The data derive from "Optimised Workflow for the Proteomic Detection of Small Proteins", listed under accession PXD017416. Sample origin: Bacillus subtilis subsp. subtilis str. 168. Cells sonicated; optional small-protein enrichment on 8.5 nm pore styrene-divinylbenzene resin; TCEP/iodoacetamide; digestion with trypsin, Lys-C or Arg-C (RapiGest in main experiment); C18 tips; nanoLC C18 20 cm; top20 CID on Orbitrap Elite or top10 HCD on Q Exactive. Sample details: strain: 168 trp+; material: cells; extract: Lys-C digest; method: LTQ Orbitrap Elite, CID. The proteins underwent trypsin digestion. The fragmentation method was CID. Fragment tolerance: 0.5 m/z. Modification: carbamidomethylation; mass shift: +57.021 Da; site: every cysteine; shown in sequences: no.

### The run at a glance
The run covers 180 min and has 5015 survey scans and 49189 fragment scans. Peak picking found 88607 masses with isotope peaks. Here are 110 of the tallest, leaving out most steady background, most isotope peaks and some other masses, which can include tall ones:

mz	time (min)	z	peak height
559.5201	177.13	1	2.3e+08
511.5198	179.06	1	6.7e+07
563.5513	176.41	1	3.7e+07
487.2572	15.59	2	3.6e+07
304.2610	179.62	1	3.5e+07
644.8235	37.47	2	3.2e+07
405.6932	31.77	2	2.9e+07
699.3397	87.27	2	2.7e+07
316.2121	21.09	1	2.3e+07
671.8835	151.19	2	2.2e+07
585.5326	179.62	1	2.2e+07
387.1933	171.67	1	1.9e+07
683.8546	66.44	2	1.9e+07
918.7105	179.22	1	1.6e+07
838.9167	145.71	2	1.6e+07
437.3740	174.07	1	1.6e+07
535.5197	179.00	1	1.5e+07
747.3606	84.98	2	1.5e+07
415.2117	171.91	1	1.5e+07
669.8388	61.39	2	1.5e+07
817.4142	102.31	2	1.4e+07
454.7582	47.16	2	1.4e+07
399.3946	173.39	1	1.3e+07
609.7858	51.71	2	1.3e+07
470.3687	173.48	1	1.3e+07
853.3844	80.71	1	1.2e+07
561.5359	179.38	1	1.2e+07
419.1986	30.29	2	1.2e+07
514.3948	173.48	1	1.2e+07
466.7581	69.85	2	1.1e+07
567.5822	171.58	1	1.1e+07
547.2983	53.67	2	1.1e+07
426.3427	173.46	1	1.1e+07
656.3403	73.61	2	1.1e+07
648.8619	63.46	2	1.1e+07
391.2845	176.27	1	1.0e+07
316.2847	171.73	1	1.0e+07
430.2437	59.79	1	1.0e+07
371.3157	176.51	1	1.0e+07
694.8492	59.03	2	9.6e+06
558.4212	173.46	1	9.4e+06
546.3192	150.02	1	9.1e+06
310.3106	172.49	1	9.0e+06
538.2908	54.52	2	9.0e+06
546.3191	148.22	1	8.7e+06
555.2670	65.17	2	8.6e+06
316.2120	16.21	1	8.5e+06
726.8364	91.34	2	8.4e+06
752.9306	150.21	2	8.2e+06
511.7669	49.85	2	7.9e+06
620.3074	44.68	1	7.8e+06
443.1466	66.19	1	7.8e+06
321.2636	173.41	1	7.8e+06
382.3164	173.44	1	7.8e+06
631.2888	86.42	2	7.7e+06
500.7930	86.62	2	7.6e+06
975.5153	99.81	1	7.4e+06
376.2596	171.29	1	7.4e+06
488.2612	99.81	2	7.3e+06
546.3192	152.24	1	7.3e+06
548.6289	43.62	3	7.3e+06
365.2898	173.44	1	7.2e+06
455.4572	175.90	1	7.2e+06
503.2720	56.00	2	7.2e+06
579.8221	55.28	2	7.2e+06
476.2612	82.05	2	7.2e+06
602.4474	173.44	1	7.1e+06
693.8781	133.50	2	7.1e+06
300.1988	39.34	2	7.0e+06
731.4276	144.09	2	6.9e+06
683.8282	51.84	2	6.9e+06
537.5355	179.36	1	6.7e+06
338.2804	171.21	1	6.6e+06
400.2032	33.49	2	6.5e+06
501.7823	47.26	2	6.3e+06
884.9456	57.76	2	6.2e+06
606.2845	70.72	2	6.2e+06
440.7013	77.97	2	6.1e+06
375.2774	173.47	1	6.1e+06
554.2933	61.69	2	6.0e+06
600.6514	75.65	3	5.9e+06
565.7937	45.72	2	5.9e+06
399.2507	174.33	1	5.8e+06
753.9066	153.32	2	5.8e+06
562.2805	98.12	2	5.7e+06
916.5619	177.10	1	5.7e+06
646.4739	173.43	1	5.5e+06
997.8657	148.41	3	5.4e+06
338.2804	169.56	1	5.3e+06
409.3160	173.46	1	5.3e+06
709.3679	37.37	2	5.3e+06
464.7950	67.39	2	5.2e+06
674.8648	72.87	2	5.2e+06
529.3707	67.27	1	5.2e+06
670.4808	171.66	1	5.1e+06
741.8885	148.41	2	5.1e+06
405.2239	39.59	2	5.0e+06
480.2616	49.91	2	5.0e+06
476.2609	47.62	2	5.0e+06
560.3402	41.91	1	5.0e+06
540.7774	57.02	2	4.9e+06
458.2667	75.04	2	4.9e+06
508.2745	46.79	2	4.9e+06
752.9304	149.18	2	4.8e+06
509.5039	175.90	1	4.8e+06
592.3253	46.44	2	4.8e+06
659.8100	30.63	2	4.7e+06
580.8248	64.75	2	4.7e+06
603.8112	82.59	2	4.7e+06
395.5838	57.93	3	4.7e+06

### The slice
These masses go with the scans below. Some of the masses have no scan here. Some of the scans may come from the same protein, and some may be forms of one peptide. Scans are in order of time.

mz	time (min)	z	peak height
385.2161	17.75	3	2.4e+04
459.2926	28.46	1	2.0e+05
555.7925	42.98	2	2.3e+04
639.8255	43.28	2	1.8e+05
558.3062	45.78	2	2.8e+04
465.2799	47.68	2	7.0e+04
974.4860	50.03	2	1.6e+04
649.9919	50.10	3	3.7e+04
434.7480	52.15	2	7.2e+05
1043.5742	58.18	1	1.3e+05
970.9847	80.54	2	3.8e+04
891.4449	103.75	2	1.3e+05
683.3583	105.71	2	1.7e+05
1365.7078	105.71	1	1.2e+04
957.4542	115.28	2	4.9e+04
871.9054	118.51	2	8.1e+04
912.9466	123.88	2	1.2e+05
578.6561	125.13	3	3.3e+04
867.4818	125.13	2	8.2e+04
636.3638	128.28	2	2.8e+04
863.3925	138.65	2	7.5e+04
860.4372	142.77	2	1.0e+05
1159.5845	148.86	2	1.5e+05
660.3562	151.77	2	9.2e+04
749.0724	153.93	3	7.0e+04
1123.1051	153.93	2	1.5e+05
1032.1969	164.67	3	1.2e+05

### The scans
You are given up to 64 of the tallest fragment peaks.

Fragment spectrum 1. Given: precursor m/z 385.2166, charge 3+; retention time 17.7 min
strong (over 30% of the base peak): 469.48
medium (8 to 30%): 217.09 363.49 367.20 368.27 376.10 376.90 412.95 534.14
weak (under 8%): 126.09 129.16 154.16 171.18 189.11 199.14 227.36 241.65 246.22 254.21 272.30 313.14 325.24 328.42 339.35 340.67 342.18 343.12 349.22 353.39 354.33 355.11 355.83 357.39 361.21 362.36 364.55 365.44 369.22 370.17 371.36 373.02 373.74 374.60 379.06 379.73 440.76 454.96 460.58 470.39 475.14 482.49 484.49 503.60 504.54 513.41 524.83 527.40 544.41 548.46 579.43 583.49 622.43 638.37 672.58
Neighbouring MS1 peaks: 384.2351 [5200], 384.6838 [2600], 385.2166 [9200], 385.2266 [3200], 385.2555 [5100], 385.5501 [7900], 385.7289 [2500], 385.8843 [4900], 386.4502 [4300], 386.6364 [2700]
Putative peptide: SEIARDVHVK (0.90)
Matched peaks: y7^2 = 412.95 | y8^2 = 469.48 | y9^2 = 534.14 | b2 = 217.09 | y6-18^2 = 368.27 | a2 = 189.11

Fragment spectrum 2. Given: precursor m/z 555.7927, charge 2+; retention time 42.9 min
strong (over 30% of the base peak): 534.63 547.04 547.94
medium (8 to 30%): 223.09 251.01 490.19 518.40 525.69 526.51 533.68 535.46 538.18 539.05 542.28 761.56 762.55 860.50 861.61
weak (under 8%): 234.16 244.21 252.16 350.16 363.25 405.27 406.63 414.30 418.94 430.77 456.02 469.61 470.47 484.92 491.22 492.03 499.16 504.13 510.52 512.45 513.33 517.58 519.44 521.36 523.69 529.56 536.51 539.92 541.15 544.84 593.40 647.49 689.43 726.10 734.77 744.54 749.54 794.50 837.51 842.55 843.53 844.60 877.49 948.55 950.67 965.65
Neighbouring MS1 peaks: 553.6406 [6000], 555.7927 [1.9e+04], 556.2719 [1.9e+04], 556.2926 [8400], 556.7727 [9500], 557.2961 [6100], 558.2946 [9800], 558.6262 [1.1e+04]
Putative peptide: SYVNELK(carb)SK (0.90)
Matched peaks: y2 = 234.16 | y3 = 405.27 | y4 = 518.40 | y5 = 647.49 | y6 = 761.56 | y7 = 860.50 | b2 = 251.01 | b3 = 350.16 | b5 = 593.40 | b7 = 877.49 | y7-18 = 842.55 | y7-17 = 843.53 | a2 = 223.09 | parent-18^2 = 547.04 | y4 iso1 = 519.44 | y6 iso1 = 762.55 | y7-17 iso1 = 844.60 | y7 iso1 = 861.61

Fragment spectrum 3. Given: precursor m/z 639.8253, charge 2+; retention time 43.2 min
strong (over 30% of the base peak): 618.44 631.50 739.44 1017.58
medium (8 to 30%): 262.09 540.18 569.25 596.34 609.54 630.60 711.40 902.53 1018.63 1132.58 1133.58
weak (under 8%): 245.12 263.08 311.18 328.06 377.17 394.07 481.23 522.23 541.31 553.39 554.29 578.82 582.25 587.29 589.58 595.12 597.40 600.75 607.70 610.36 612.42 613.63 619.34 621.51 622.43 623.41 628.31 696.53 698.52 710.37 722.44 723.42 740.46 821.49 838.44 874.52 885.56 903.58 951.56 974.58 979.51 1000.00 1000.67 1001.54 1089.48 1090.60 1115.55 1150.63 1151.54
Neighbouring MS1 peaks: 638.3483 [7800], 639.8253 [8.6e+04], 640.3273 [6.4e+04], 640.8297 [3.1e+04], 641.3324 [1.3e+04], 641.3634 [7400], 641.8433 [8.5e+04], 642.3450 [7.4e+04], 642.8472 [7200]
Putative peptide: (carb)-QRIQAVYDDK (0.85); or other (0.15)
Matched peaks: y2 = 262.09 | y3 = 377.17 | y4 = 540.18 | y6 = 710.37 | y8 = 951.56 | y9^2 = 554.29 | b4 = 569.25 | b6 = 739.44 | b7 = 902.53 | b8 = 1017.58 | b9 = 1132.58 | y2-17 = 245.12 | y4-18 = 522.23 | b2-17 = 311.18 | b6-17 = 722.44 | b9-17 = 1115.55 | a5 = 612.42 | a6 = 711.40 | a7 = 874.52 | parent-18^2 = 630.60 | b6-17 iso1 = 723.42 | b6 iso1 = 740.46 | b7 iso1 = 903.58 | b8 iso1 = 1018.63 | b9 iso1 = 1133.58

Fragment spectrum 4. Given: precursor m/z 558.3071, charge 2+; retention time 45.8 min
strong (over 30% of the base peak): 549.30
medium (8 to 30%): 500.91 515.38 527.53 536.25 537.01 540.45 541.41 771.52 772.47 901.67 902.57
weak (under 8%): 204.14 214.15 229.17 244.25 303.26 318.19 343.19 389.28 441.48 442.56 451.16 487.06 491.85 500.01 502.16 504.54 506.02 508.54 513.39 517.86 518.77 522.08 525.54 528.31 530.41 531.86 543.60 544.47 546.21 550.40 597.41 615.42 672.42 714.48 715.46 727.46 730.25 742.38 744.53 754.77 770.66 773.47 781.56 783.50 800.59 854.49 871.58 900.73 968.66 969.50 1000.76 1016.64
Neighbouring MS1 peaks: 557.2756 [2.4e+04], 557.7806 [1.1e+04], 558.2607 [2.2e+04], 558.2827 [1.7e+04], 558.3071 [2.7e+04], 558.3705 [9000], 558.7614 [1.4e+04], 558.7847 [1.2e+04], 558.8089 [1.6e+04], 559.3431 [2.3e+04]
Putative peptide: VNGTEILAGNK (0.99)
Matched peaks: y3 = 318.19 | y4 = 389.28 | y6 = 615.42 | y7 = 744.53 | y9 = 902.57 | b2 = 214.15 | y2-17 = 244.25 | parent-18^2 = 549.30

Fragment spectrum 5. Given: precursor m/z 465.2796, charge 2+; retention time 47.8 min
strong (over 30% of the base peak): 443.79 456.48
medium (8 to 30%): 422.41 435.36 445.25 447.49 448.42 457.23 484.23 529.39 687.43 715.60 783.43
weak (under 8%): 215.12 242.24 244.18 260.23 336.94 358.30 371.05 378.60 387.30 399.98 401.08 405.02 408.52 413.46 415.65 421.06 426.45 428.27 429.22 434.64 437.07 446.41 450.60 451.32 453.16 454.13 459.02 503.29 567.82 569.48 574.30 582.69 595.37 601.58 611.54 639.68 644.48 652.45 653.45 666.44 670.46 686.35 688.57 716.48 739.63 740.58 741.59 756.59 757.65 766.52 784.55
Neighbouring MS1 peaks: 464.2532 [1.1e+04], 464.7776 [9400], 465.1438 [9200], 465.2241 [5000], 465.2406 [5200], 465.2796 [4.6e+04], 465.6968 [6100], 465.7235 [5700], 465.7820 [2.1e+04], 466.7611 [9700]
Putative peptide: unassigned

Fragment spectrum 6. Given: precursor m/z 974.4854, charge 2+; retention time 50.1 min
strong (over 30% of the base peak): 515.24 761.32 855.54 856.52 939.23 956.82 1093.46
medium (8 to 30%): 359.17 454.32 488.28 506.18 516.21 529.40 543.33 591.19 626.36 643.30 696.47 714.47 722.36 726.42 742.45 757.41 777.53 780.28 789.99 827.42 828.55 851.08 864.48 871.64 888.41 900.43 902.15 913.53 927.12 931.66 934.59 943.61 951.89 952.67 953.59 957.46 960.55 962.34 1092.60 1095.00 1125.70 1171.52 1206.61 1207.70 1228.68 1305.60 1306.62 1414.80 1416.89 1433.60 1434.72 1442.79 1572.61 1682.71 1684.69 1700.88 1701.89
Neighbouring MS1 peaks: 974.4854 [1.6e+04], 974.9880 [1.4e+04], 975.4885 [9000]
Putative peptide: TARADQVIDNSGTLEETK (0.99)
Matched peaks: y4 = 506.18 | y7 = 777.53 | y8 = 864.48 | y10 = 1093.46 | y11 = 1206.61 | y12 = 1305.60 | y13 = 1433.60 | y16^2 = 888.41 | b5 = 515.24 | b6 = 643.30 | b7 = 742.45 | b8 = 855.54 | b11 = 1171.52 | b12 = 1228.68 | b14 = 1442.79 | b16 = 1700.88 | b16^2 = 851.08 | y3-18 = 359.17 | y4-18 = 488.28 | y9-18 = 960.55 | b6-17 = 626.36 | b16-18 = 1682.71 | a7 = 714.47 | a8 = 827.42 | b5 iso1 = 516.21 | y11 iso1 = 1207.70 | y13 iso1 = 1434.72 | b16 iso1 = 1701.89

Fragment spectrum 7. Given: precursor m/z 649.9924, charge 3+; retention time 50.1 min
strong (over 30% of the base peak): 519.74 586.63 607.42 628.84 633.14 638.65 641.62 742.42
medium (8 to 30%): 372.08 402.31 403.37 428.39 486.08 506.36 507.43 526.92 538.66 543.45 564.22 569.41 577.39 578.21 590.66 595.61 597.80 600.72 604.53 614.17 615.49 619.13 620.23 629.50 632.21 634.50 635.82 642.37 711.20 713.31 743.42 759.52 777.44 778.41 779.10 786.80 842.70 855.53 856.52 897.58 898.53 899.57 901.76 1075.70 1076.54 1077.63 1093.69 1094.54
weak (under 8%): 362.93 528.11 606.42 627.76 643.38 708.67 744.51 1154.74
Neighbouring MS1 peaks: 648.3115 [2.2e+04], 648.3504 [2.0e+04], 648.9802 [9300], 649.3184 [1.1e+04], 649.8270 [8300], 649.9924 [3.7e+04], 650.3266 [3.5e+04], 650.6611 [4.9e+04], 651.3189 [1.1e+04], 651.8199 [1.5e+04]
The same neutral mass as scan 6, at another charge and at about the same time. Recurring here: scan 6's b7, b8, y4, y7 and y10.
Putative peptide: TARADQVIDNSGTLEETK (0.99)
Matched peaks: y4 = 506.36 | y7 = 777.44 | y10 = 1093.69 | b7 = 742.42 | b8 = 855.53 | b8^2 = 428.39 | b9^2 = 486.08 | b11^2 = 586.63 | b15^2 = 786.80 | b17^2 = 901.76 | y13-18^2 = 708.67

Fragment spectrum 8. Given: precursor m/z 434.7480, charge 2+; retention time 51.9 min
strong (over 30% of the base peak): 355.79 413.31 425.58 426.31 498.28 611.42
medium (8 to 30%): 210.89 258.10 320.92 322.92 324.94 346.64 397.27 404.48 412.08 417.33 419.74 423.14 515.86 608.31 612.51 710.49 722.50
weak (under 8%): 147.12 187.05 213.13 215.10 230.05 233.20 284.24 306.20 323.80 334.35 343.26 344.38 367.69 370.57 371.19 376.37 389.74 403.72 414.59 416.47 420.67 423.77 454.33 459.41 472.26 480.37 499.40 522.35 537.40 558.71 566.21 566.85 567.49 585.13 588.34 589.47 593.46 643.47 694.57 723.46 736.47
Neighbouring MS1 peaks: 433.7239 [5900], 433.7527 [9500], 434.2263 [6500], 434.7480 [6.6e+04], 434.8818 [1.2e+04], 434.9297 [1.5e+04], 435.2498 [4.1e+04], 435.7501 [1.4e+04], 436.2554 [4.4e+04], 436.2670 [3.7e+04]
Putative peptide: (carb)-DVLTIHK (0.80); or other (0.20)
Matched peaks: y1 = 147.12 | y2 = 284.24 | y3 = 397.27 | y4 = 498.28 | y5 = 611.42 | y6 = 710.49 | y6^2 = 355.79 | b2 = 258.10 | b3 = 371.19 | b4 = 472.26 | b6 = 722.50 | y4-18 = 480.37 | y5-18 = 593.46 | b4-18 = 454.33 | a2 = 230.05 | a3 = 343.26 | parent-18^2 = 425.58 | y4 iso1 = 499.40 | y5 iso1 = 612.51 | b6 iso1 = 723.46

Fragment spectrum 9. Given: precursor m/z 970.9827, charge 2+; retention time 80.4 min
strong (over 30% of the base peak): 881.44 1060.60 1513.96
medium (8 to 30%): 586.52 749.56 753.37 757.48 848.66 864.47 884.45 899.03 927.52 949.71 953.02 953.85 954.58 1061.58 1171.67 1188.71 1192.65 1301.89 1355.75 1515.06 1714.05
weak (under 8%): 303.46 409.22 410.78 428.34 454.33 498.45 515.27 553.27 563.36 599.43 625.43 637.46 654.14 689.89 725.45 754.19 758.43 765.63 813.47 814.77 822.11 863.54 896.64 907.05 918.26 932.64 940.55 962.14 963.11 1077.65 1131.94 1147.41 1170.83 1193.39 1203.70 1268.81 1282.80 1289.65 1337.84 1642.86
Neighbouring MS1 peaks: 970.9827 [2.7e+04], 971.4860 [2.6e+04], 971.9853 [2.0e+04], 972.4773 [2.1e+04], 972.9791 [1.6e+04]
Putative peptide: VQAEPDLQPVDYPADGVK (0.99)
Matched peaks: y3 = 303.46 | y6 = 586.52 | y7 = 749.56 | y10 = 1060.60 | y11 = 1188.71 | y12 = 1301.89 | y14 = 1513.96 | y14^2 = 757.48 | y15 = 1642.86 | y15^2 = 822.11 | y16 = 1714.05 | b4 = 428.34 | b7 = 753.37 | b8 = 881.44 | b10 = 1077.65 | b11 = 1192.65 | b12 = 1355.75 | y11-18 = 1170.83 | y11-17 = 1171.67 | y16-18^2 = 848.66 | b8-18 = 863.54 | b12-18 = 1337.84 | a7 = 725.45 | y8 or b8-17 = 864.47 | parent-18^2 = 962.14 | b7 iso1 = 754.19 | y10 iso1 = 1061.58 | y14 iso1 = 1515.06

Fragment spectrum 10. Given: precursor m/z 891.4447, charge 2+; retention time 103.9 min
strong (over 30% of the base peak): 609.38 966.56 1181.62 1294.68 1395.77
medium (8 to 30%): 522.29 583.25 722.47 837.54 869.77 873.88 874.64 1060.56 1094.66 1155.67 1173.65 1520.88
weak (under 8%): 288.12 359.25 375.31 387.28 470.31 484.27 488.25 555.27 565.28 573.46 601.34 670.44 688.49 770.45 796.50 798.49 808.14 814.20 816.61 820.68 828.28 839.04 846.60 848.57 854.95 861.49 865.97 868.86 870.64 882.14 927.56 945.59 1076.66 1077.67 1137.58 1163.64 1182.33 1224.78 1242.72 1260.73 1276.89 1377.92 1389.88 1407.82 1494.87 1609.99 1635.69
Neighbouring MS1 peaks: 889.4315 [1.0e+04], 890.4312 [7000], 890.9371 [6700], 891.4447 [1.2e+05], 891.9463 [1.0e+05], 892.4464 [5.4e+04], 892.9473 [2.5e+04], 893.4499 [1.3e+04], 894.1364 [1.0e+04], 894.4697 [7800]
Putative peptide: TADVTLSQEDISFIDK (0.99)
Matched peaks: y3 = 375.31 | y4 = 522.29 | y5 = 609.38 | y6 = 722.47 | y7 = 837.54 | y8 = 966.56 | y9 = 1094.66 | y10 = 1181.62 | y11 = 1294.68 | y12 = 1395.77 | y13 = 1494.87 | y14 = 1609.99 | b3 = 288.12 | b4 = 387.28 | b5 = 488.25 | b6 = 601.34 | b7 = 688.49 | b8 = 816.61 | b9 = 945.59 | b10 = 1060.56 | b11 = 1173.65 | b12 = 1260.73 | b13 = 1407.82 | b14 = 1520.88 | y9-18 = 1076.66 | y9-17 = 1077.67 | y10-18 = 1163.64 | y12-18 = 1377.92 | b5-18 = 470.31 | b6-18 = 583.25 | b7-18 = 670.44 | b8-18 = 798.49 | b9-18 = 927.56 | b11-18 = 1155.67 | b12-18 = 1242.72 | b13-18 = 1389.88 | a4 = 359.25 | a6 = 573.46

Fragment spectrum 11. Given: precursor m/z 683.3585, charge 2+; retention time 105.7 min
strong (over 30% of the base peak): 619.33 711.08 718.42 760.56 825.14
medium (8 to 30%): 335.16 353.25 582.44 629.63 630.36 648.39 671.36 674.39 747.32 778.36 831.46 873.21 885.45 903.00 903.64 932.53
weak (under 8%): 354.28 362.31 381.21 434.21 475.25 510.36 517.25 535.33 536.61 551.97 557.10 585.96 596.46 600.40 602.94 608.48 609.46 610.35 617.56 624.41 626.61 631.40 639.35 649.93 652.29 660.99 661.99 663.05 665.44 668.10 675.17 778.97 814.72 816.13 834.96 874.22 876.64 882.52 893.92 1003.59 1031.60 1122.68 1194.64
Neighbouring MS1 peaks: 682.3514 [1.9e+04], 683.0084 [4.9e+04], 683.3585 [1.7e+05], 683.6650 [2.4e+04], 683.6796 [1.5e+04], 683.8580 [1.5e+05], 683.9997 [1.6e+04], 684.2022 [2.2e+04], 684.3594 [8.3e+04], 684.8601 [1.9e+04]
Putative peptide: (carb)-QYVTIVPDYPK (0.90)
Matched peaks: y5 = 619.33 | y6 = 718.42 | y7 = 831.46 | y8 = 932.53 | y9 = 1031.60 | y10 = 1194.64 | b2 = 335.16 | b3 = 434.21 | b4 = 535.33 | b5 = 648.39 | b6 = 747.32 | b9 = 1122.68 | b4-18 = 517.25 | b5-18 = 630.36 | parent-18^2 = 674.39

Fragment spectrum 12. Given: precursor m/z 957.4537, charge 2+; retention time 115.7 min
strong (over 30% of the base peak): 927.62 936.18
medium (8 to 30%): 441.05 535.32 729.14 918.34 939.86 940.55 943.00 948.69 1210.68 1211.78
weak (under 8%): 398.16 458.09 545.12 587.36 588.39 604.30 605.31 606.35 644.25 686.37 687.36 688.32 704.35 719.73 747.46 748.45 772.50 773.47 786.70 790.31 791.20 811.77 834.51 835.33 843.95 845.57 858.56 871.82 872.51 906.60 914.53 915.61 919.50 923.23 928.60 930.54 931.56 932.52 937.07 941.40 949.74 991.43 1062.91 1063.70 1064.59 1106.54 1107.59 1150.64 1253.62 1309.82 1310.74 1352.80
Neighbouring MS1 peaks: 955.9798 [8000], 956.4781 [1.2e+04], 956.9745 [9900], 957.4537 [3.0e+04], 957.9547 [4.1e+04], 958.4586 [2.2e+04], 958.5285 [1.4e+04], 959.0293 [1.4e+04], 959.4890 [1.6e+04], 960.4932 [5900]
Putative peptide: (carb)-QGNDFVFDNSPDFLKK (0.75); or other (0.25)
Matched peaks: y4 = 535.32 | y6 = 747.46 | y9 = 1063.70 | y10 = 1210.68 | y11 = 1309.82 | y12^2 = 729.14 | b4 = 458.09 | b5 = 605.31 | b6 = 704.35 | y8-18 = 930.54 | y8-17 = 931.56 | b4-17 = 441.05 | b5-18 = 587.36 | b5-17 = 588.39 | b6-18 = 686.37 | b6-17 = 687.36 | b10-17 = 1150.64 | b6-17 iso1 = 688.32 | y6 iso1 = 748.45 | y8-17 iso1 = 932.52 | y9 iso1 = 1064.59 | y10 iso1 = 1211.78 | y11 iso1 = 1310.74

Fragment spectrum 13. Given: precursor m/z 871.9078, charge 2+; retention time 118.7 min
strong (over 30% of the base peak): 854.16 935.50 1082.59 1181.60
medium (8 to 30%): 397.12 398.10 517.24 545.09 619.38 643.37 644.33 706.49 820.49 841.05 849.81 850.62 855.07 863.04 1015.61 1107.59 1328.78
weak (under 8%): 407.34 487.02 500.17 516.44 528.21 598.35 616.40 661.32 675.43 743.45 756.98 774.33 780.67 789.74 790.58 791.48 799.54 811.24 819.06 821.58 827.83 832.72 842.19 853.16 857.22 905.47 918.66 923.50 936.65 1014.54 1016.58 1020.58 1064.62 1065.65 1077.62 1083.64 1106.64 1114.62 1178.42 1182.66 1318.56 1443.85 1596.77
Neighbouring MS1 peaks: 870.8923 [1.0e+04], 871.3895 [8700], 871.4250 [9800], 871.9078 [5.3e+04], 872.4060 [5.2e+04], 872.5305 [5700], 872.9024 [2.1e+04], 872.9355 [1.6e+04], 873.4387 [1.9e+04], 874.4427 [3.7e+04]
Putative peptide: QGNDFVFDNSPDFLK (0.99)
Matched peaks: y3 = 407.34 | y5 = 619.38 | y6 = 706.49 | y7 = 820.49 | y8 = 935.50 | y9 = 1082.59 | y10 = 1181.60 | y11 = 1328.78 | y12 = 1443.85 | b6 = 661.32 | b8 = 923.50 | y9-18 = 1064.62 | b4-18 = 397.12 | b4-17 = 398.10 | b6-18 = 643.37 | b6-17 = 644.33 | b7-17 = 791.48 | b8-18 = 905.47 | b9-17 = 1020.58 | b10-18 = 1106.64 | b10-17 = 1107.59 | b12-18 = 1318.56 | parent-18^2 = 863.04 | y7 iso1 = 821.58 | y8 iso1 = 936.65 | y9-18 iso1 = 1065.65 | y9 iso1 = 1083.64 | y10 iso1 = 1182.66

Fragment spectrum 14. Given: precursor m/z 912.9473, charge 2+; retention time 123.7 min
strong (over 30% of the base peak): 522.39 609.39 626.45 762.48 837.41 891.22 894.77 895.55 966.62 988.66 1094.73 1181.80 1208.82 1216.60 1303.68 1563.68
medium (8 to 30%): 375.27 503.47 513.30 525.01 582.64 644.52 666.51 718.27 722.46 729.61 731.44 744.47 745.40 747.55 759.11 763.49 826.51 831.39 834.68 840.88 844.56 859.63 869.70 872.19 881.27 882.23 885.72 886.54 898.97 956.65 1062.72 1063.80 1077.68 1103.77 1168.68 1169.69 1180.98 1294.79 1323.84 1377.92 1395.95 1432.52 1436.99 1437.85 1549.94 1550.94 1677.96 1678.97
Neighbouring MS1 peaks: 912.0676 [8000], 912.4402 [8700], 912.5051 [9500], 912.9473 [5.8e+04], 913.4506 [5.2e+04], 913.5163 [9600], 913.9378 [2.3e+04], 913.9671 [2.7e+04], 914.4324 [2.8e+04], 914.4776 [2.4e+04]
Against scan 10, the neutral mass is about 43.01 Da heavier. The peaks in common include that scan's y5, y6, y7, y8, y9, y10, y11 and y12. Moved by the same mass: scan 10's b6 to 644.52, b7 to 731.44, b8 to 859.63, b9 to 988.66, b11 to 1216.60.
Putative peptide: (carb)-TADVTLSQEDISFIDK (0.85); or other (0.15)
Matched peaks: y3 = 375.27 | y4 = 522.39 | y5 = 609.39 | y6 = 722.46 | y7 = 837.41 | y8 = 966.62 | y9 = 1094.73 | y10 = 1181.80 | y11 = 1294.79 | y12 = 1395.95 | b6 = 644.52 | b7 = 731.44 | b8 = 859.63 | b9 = 988.66 | b11 = 1216.60 | b12 = 1303.68 | b14 = 1563.68 | b15 = 1678.97 | y9-17 = 1077.68 | b5-18 = 513.30 | b6-18 = 626.45 | a5 = 503.47

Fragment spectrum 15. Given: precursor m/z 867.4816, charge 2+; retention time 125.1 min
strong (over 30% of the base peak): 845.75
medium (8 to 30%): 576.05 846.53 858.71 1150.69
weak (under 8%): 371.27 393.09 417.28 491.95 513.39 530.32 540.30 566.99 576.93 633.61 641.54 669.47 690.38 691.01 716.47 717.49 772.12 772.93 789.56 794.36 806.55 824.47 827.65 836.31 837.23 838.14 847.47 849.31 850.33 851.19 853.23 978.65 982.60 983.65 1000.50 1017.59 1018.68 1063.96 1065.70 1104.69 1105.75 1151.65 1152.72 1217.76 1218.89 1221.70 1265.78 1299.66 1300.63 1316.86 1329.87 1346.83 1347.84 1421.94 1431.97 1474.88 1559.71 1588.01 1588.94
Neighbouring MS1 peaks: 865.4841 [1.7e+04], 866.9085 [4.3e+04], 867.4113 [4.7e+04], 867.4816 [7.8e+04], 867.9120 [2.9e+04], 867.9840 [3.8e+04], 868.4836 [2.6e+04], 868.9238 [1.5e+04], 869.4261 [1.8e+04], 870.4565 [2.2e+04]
Putative peptide: (carb)-IRSIGVSNFSLEQLK (0.85); or other (0.15)
Matched peaks: y6 = 717.49 | y9 = 1065.70 | y11 = 1221.70 | y14^2 = 789.56 | b6 = 669.47 | b9 = 1017.59 | b10 = 1104.69 | b11 = 1217.76 | b12 = 1346.83 | b13 = 1474.88 | b14 = 1588.01 | parent-18^2 = 858.71 | b9 iso1 = 1018.68 | b10 iso1 = 1105.75 | b11 iso1 = 1218.89 | b12 iso1 = 1347.84 | b14 iso1 = 1588.94

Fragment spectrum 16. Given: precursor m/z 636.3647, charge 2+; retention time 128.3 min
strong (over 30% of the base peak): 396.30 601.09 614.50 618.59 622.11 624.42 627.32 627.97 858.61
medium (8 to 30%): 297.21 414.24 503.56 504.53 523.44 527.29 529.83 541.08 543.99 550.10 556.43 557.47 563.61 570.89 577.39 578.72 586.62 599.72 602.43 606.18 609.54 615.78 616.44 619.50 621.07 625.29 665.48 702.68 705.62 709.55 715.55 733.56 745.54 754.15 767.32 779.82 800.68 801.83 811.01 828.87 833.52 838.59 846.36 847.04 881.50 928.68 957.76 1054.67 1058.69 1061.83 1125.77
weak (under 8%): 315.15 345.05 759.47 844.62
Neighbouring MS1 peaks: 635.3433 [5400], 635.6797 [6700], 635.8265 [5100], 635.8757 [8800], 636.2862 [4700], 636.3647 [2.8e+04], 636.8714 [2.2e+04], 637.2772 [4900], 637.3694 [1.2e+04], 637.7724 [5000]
Putative peptide: (carb)-GITVIDADIIAK (0.80); or other (0.20)
Matched peaks: y7 = 745.54 | y8 = 858.61 | y9 = 957.76 | y10 = 1058.69 | y11^2 = 586.62 | b3 = 315.15 | b4 = 414.24 | b5 = 527.29 | b10 = 1054.67 | b11 = 1125.77 | b3-18 = 297.21 | b4-18 = 396.30 | b6-18 = 624.42 | parent-18^2 = 627.32

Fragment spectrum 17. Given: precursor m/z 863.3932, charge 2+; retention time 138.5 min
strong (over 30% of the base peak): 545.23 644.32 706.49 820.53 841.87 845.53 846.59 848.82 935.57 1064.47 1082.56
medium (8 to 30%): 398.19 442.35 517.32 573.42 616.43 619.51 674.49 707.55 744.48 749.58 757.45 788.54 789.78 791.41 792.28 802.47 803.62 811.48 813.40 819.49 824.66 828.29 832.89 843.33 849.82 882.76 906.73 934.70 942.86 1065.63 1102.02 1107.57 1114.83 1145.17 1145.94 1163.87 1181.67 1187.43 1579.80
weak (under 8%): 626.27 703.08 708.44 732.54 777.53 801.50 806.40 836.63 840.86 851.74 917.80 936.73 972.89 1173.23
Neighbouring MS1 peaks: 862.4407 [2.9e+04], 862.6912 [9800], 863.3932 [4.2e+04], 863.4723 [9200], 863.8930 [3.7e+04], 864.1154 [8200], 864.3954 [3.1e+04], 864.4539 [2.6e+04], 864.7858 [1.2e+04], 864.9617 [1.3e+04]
Against scan 13, this peptide measures about 17.03 Da lighter. Shared peaks include that scan's y5, y6, y7, y8, y9 and y10. Shifted by that mass: scan 13's b6 to 644.32.
Putative peptide: (pyro)-QGNDFVFDNSPDFLK (0.99)
Matched peaks: y5 = 619.51 | y6 = 706.49 | y7 = 820.53 | y8 = 935.57 | y9 = 1082.56 | y10 = 1181.67 | b4 = 398.19 | b5 = 545.23 | b6 = 644.32 | b7 = 791.41 | b10 = 1107.57 | b14 = 1579.80 | y7-18 = 802.47 | b6-18 = 626.27 | a5 = 517.32 | a6 = 616.43 | y6 iso1 = 707.55 | b7 iso1 = 792.28 | y8 iso1 = 936.73

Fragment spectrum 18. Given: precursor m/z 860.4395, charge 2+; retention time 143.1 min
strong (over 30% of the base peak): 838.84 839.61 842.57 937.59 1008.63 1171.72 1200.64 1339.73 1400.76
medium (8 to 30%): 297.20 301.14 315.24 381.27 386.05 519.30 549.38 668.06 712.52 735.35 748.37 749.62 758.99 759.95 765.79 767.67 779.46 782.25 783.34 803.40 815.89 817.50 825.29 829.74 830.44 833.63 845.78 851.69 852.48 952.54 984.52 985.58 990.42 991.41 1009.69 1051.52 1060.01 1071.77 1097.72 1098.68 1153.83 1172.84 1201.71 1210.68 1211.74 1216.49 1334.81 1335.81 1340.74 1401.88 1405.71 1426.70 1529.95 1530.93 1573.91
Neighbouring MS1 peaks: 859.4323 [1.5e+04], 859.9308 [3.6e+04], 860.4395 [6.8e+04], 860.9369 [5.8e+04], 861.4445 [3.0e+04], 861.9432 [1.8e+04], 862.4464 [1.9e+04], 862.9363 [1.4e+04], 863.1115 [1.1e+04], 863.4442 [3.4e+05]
Putative peptide: (carb)-ASLAYYAASRIESFK (0.90)
Matched peaks: y3 = 381.27 | y6 = 779.46 | y8 = 937.59 | y9 = 1008.63 | y10 = 1171.72 | y11 = 1334.81 | y11^2 = 668.06 | y12 = 1405.71 | y14^2 = 803.40 | b3 = 315.24 | b5 = 549.38 | b6 = 712.52 | b7 = 783.34 | b10 = 1097.72 | b11 = 1210.68 | b12 = 1339.73 | b13 = 1426.70 | b14 = 1573.91 | b3-18 = 297.20 | parent-18^2 = 851.69 | y9 iso1 = 1009.69 | b10 iso1 = 1098.68 | y10 iso1 = 1172.84 | b11 iso1 = 1211.74 | y11 iso1 = 1335.81 | b12 iso1 = 1340.74

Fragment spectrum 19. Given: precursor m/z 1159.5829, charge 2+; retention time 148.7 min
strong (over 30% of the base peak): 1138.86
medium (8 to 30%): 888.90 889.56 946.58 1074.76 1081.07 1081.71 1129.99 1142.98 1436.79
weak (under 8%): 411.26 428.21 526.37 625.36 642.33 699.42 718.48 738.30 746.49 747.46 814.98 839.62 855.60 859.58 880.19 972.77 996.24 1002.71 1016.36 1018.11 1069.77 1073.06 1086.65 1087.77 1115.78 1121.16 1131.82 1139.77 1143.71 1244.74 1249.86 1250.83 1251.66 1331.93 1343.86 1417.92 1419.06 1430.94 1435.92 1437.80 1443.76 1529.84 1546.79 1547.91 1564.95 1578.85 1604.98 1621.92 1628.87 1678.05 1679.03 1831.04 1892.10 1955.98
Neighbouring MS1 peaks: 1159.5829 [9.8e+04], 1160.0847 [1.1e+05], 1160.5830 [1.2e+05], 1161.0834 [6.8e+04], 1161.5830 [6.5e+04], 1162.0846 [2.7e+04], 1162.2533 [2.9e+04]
Putative peptide: (carb)-DGLVDVLQGEYNLLNREAEK (0.35); or other (0.65)
Matched peaks: y6 = 746.49 | y7 = 859.58 | y8 = 972.77 | y9 = 1086.65 | y15^2 = 888.90 | b4 = 428.21 | b6 = 642.33 | y13-17 = 1546.79 | a8 = 855.60 | y9 iso1 = 1087.77

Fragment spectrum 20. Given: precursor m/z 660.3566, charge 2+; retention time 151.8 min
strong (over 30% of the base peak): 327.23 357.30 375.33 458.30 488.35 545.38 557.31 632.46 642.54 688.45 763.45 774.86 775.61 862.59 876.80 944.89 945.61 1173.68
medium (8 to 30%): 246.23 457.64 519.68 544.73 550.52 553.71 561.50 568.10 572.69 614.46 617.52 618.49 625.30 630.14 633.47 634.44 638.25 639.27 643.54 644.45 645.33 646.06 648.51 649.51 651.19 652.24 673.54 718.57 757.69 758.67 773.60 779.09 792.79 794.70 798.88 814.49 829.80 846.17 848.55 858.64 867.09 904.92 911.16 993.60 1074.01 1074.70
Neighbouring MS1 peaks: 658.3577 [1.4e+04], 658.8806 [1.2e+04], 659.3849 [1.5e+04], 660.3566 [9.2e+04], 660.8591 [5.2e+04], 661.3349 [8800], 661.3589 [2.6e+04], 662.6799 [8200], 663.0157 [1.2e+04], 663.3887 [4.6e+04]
Putative peptide: (carb)-GLLMVMSGIEVK (0.90)
Matched peaks: y2 = 246.23 | y3 = 375.33 | y4 = 488.35 | y5 = 545.38 | y6 = 632.46 | y7 = 763.45 | y8 = 862.59 | y9 = 993.60 | b3 = 327.23 | b4 = 458.30 | b5 = 557.31 | b6 = 688.45 | b7 = 775.61 | b9 = 945.61 | b10 = 1074.70 | b11 = 1173.68 | y3-18 = 357.30 | y6-18 = 614.46 | b8-18 = 814.49 | y6 iso1 = 633.47

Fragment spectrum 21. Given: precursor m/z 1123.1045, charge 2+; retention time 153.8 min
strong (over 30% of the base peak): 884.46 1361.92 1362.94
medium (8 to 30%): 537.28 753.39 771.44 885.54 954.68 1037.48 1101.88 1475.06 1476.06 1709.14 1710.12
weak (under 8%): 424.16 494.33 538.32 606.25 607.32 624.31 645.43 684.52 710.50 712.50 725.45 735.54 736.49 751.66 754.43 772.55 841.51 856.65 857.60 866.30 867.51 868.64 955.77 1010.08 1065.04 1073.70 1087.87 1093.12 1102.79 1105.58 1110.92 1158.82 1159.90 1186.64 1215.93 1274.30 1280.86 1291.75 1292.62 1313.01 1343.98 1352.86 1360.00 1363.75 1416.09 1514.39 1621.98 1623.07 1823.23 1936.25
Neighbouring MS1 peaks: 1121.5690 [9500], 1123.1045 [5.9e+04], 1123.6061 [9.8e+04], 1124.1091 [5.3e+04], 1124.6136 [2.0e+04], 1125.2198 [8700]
Putative peptide: (carb)-EHNISFIPYFPLVSGLLAGK (0.90)
Matched peaks: y7 = 645.43 | y10 = 954.68 | y11 = 1101.88 | y13 = 1361.92 | y14 = 1475.06 | y15 = 1621.98 | y16 = 1709.14 | y18 = 1936.25 | y19^2 = 1037.48 | b3 = 424.16 | b4 = 537.28 | b5 = 624.31 | b6 = 771.44 | b7 = 884.46 | b10 = 1291.75 | b5-18 = 606.25 | b6-18 = 753.39 | b7-18 = 866.30 | b7-17 = 867.51 | a7 = 856.65 | b4 iso1 = 538.32 | b6 iso1 = 772.55 | b7-17 iso1 = 868.64 | b7 iso1 = 885.54 | y10 iso1 = 955.77 | y11 iso1 = 1102.79 | b10 iso1 = 1292.62 | y13 iso1 = 1362.94 | y14 iso1 = 1476.06 | y15 iso1 = 1623.07 | y16 iso1 = 1710.12

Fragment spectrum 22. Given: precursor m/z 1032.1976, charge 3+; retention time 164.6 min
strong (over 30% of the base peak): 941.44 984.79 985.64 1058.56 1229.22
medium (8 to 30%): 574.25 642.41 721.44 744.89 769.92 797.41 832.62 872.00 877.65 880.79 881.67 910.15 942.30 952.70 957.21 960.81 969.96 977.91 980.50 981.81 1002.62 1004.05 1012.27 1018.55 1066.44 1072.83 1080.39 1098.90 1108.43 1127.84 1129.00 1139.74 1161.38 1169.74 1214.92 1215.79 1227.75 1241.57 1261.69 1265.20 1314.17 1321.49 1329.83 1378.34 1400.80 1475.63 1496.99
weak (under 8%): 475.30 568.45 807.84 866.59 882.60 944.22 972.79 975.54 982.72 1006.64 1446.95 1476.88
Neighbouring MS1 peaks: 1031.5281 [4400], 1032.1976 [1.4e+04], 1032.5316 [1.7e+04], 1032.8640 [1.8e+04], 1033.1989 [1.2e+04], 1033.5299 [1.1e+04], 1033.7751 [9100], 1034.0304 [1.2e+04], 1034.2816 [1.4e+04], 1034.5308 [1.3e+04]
Putative peptide: (carb)-GLQLLAELVFSPALEGDAFQSQYVAQEK (0.20); or (carb)-GLQLLAEIVFSPALEGDAFQSQYVAQEK (0.20); or other (0.60)
Matched peaks (first sequence): y4 = 475.30 | y5 = 574.25 | y8 = 952.70 | y10 = 1227.75 | y17^2 = 941.44 | y18^2 = 984.79 | b5 = 568.45 | b8 = 881.67 | b10 = 1127.84 | b11 = 1214.92 | y18-18^2 = 975.54 | b16-18^2 = 832.62 | b8 iso1 = 882.60 | b11 iso1 = 1215.79

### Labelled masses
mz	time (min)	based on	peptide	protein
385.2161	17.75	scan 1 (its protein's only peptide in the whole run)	SEIARDVHVK	melD (rests on one peptide)
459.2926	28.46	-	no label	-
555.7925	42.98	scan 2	SYVNELK(carb)SK	ymfF
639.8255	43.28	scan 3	(carb)-QRIQAVYDDK	ymfF
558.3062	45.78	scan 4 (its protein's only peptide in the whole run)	VNGTEILAGNK	cadA (rests on one peptide)
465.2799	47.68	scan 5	no label	-
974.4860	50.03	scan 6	TARADQVIDNSGTLEETK	coaE
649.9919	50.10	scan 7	TARADQVIDNSGTLEETK	coaE
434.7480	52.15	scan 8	(carb)-DVLTIHK (uncertain)	apt, if the peptide is right
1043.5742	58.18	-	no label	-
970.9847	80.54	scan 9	VQAEPDLQPVDYPADGVK	cah
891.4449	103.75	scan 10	TADVTLSQEDISFIDK	iolS
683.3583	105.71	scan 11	(carb)-QYVTIVPDYPK	apt
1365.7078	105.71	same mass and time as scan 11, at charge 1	(carb)-QYVTIVPDYPK	apt
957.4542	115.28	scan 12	(carb)-QGNDFVFDNSPDFLKK (uncertain)	iolS, if the peptide is right
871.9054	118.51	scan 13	QGNDFVFDNSPDFLK	iolS
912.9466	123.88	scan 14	(carb)-TADVTLSQEDISFIDK	iolS
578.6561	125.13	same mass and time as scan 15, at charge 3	(carb)-IRSIGVSNFSLEQLK	iolS
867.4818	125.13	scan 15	(carb)-IRSIGVSNFSLEQLK	iolS
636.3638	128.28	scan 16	(carb)-GITVIDADIIAK (uncertain)	coaE, if the peptide is right
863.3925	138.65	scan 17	(pyro)-QGNDFVFDNSPDFLK	iolS
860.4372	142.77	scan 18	(carb)-ASLAYYAASRIESFK	ymfF
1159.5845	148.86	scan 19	(carb)-DGLVDVLQGEYNLLNREAEK (only a guess)	iolS, if the peptide is right
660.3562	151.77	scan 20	(carb)-GLLMVMSGIEVK	ymfF
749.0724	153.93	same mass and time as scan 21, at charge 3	(carb)-EHNISFIPYFPLVSGLLAGK	iolS
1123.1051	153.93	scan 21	(carb)-EHNISFIPYFPLVSGLLAGK	iolS
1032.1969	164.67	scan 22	(carb)-GLQLLAELVFSPALEGDAFQSQYVAQEK (only a guess)	ymfF, if the peptide is right

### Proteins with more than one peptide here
- Scans 2, 3, 18 and 20: 4 peptides of Probable inactive metalloprotease YmfF (ymfF, O31764). These scans cover residues 2-10, 144-153 and 300-326 of its 426 residues. Scan 22 may belong here too.
- Scans 10, 13, 14, 15, 17 and 21: 4 peptides of Aldo-keto reductase IolS (iolS, P46336). These scans cover residues 90-104, 149-163, 195-214 and 292-307 of its 310 residues. Scans 12 and 19 may belong here too.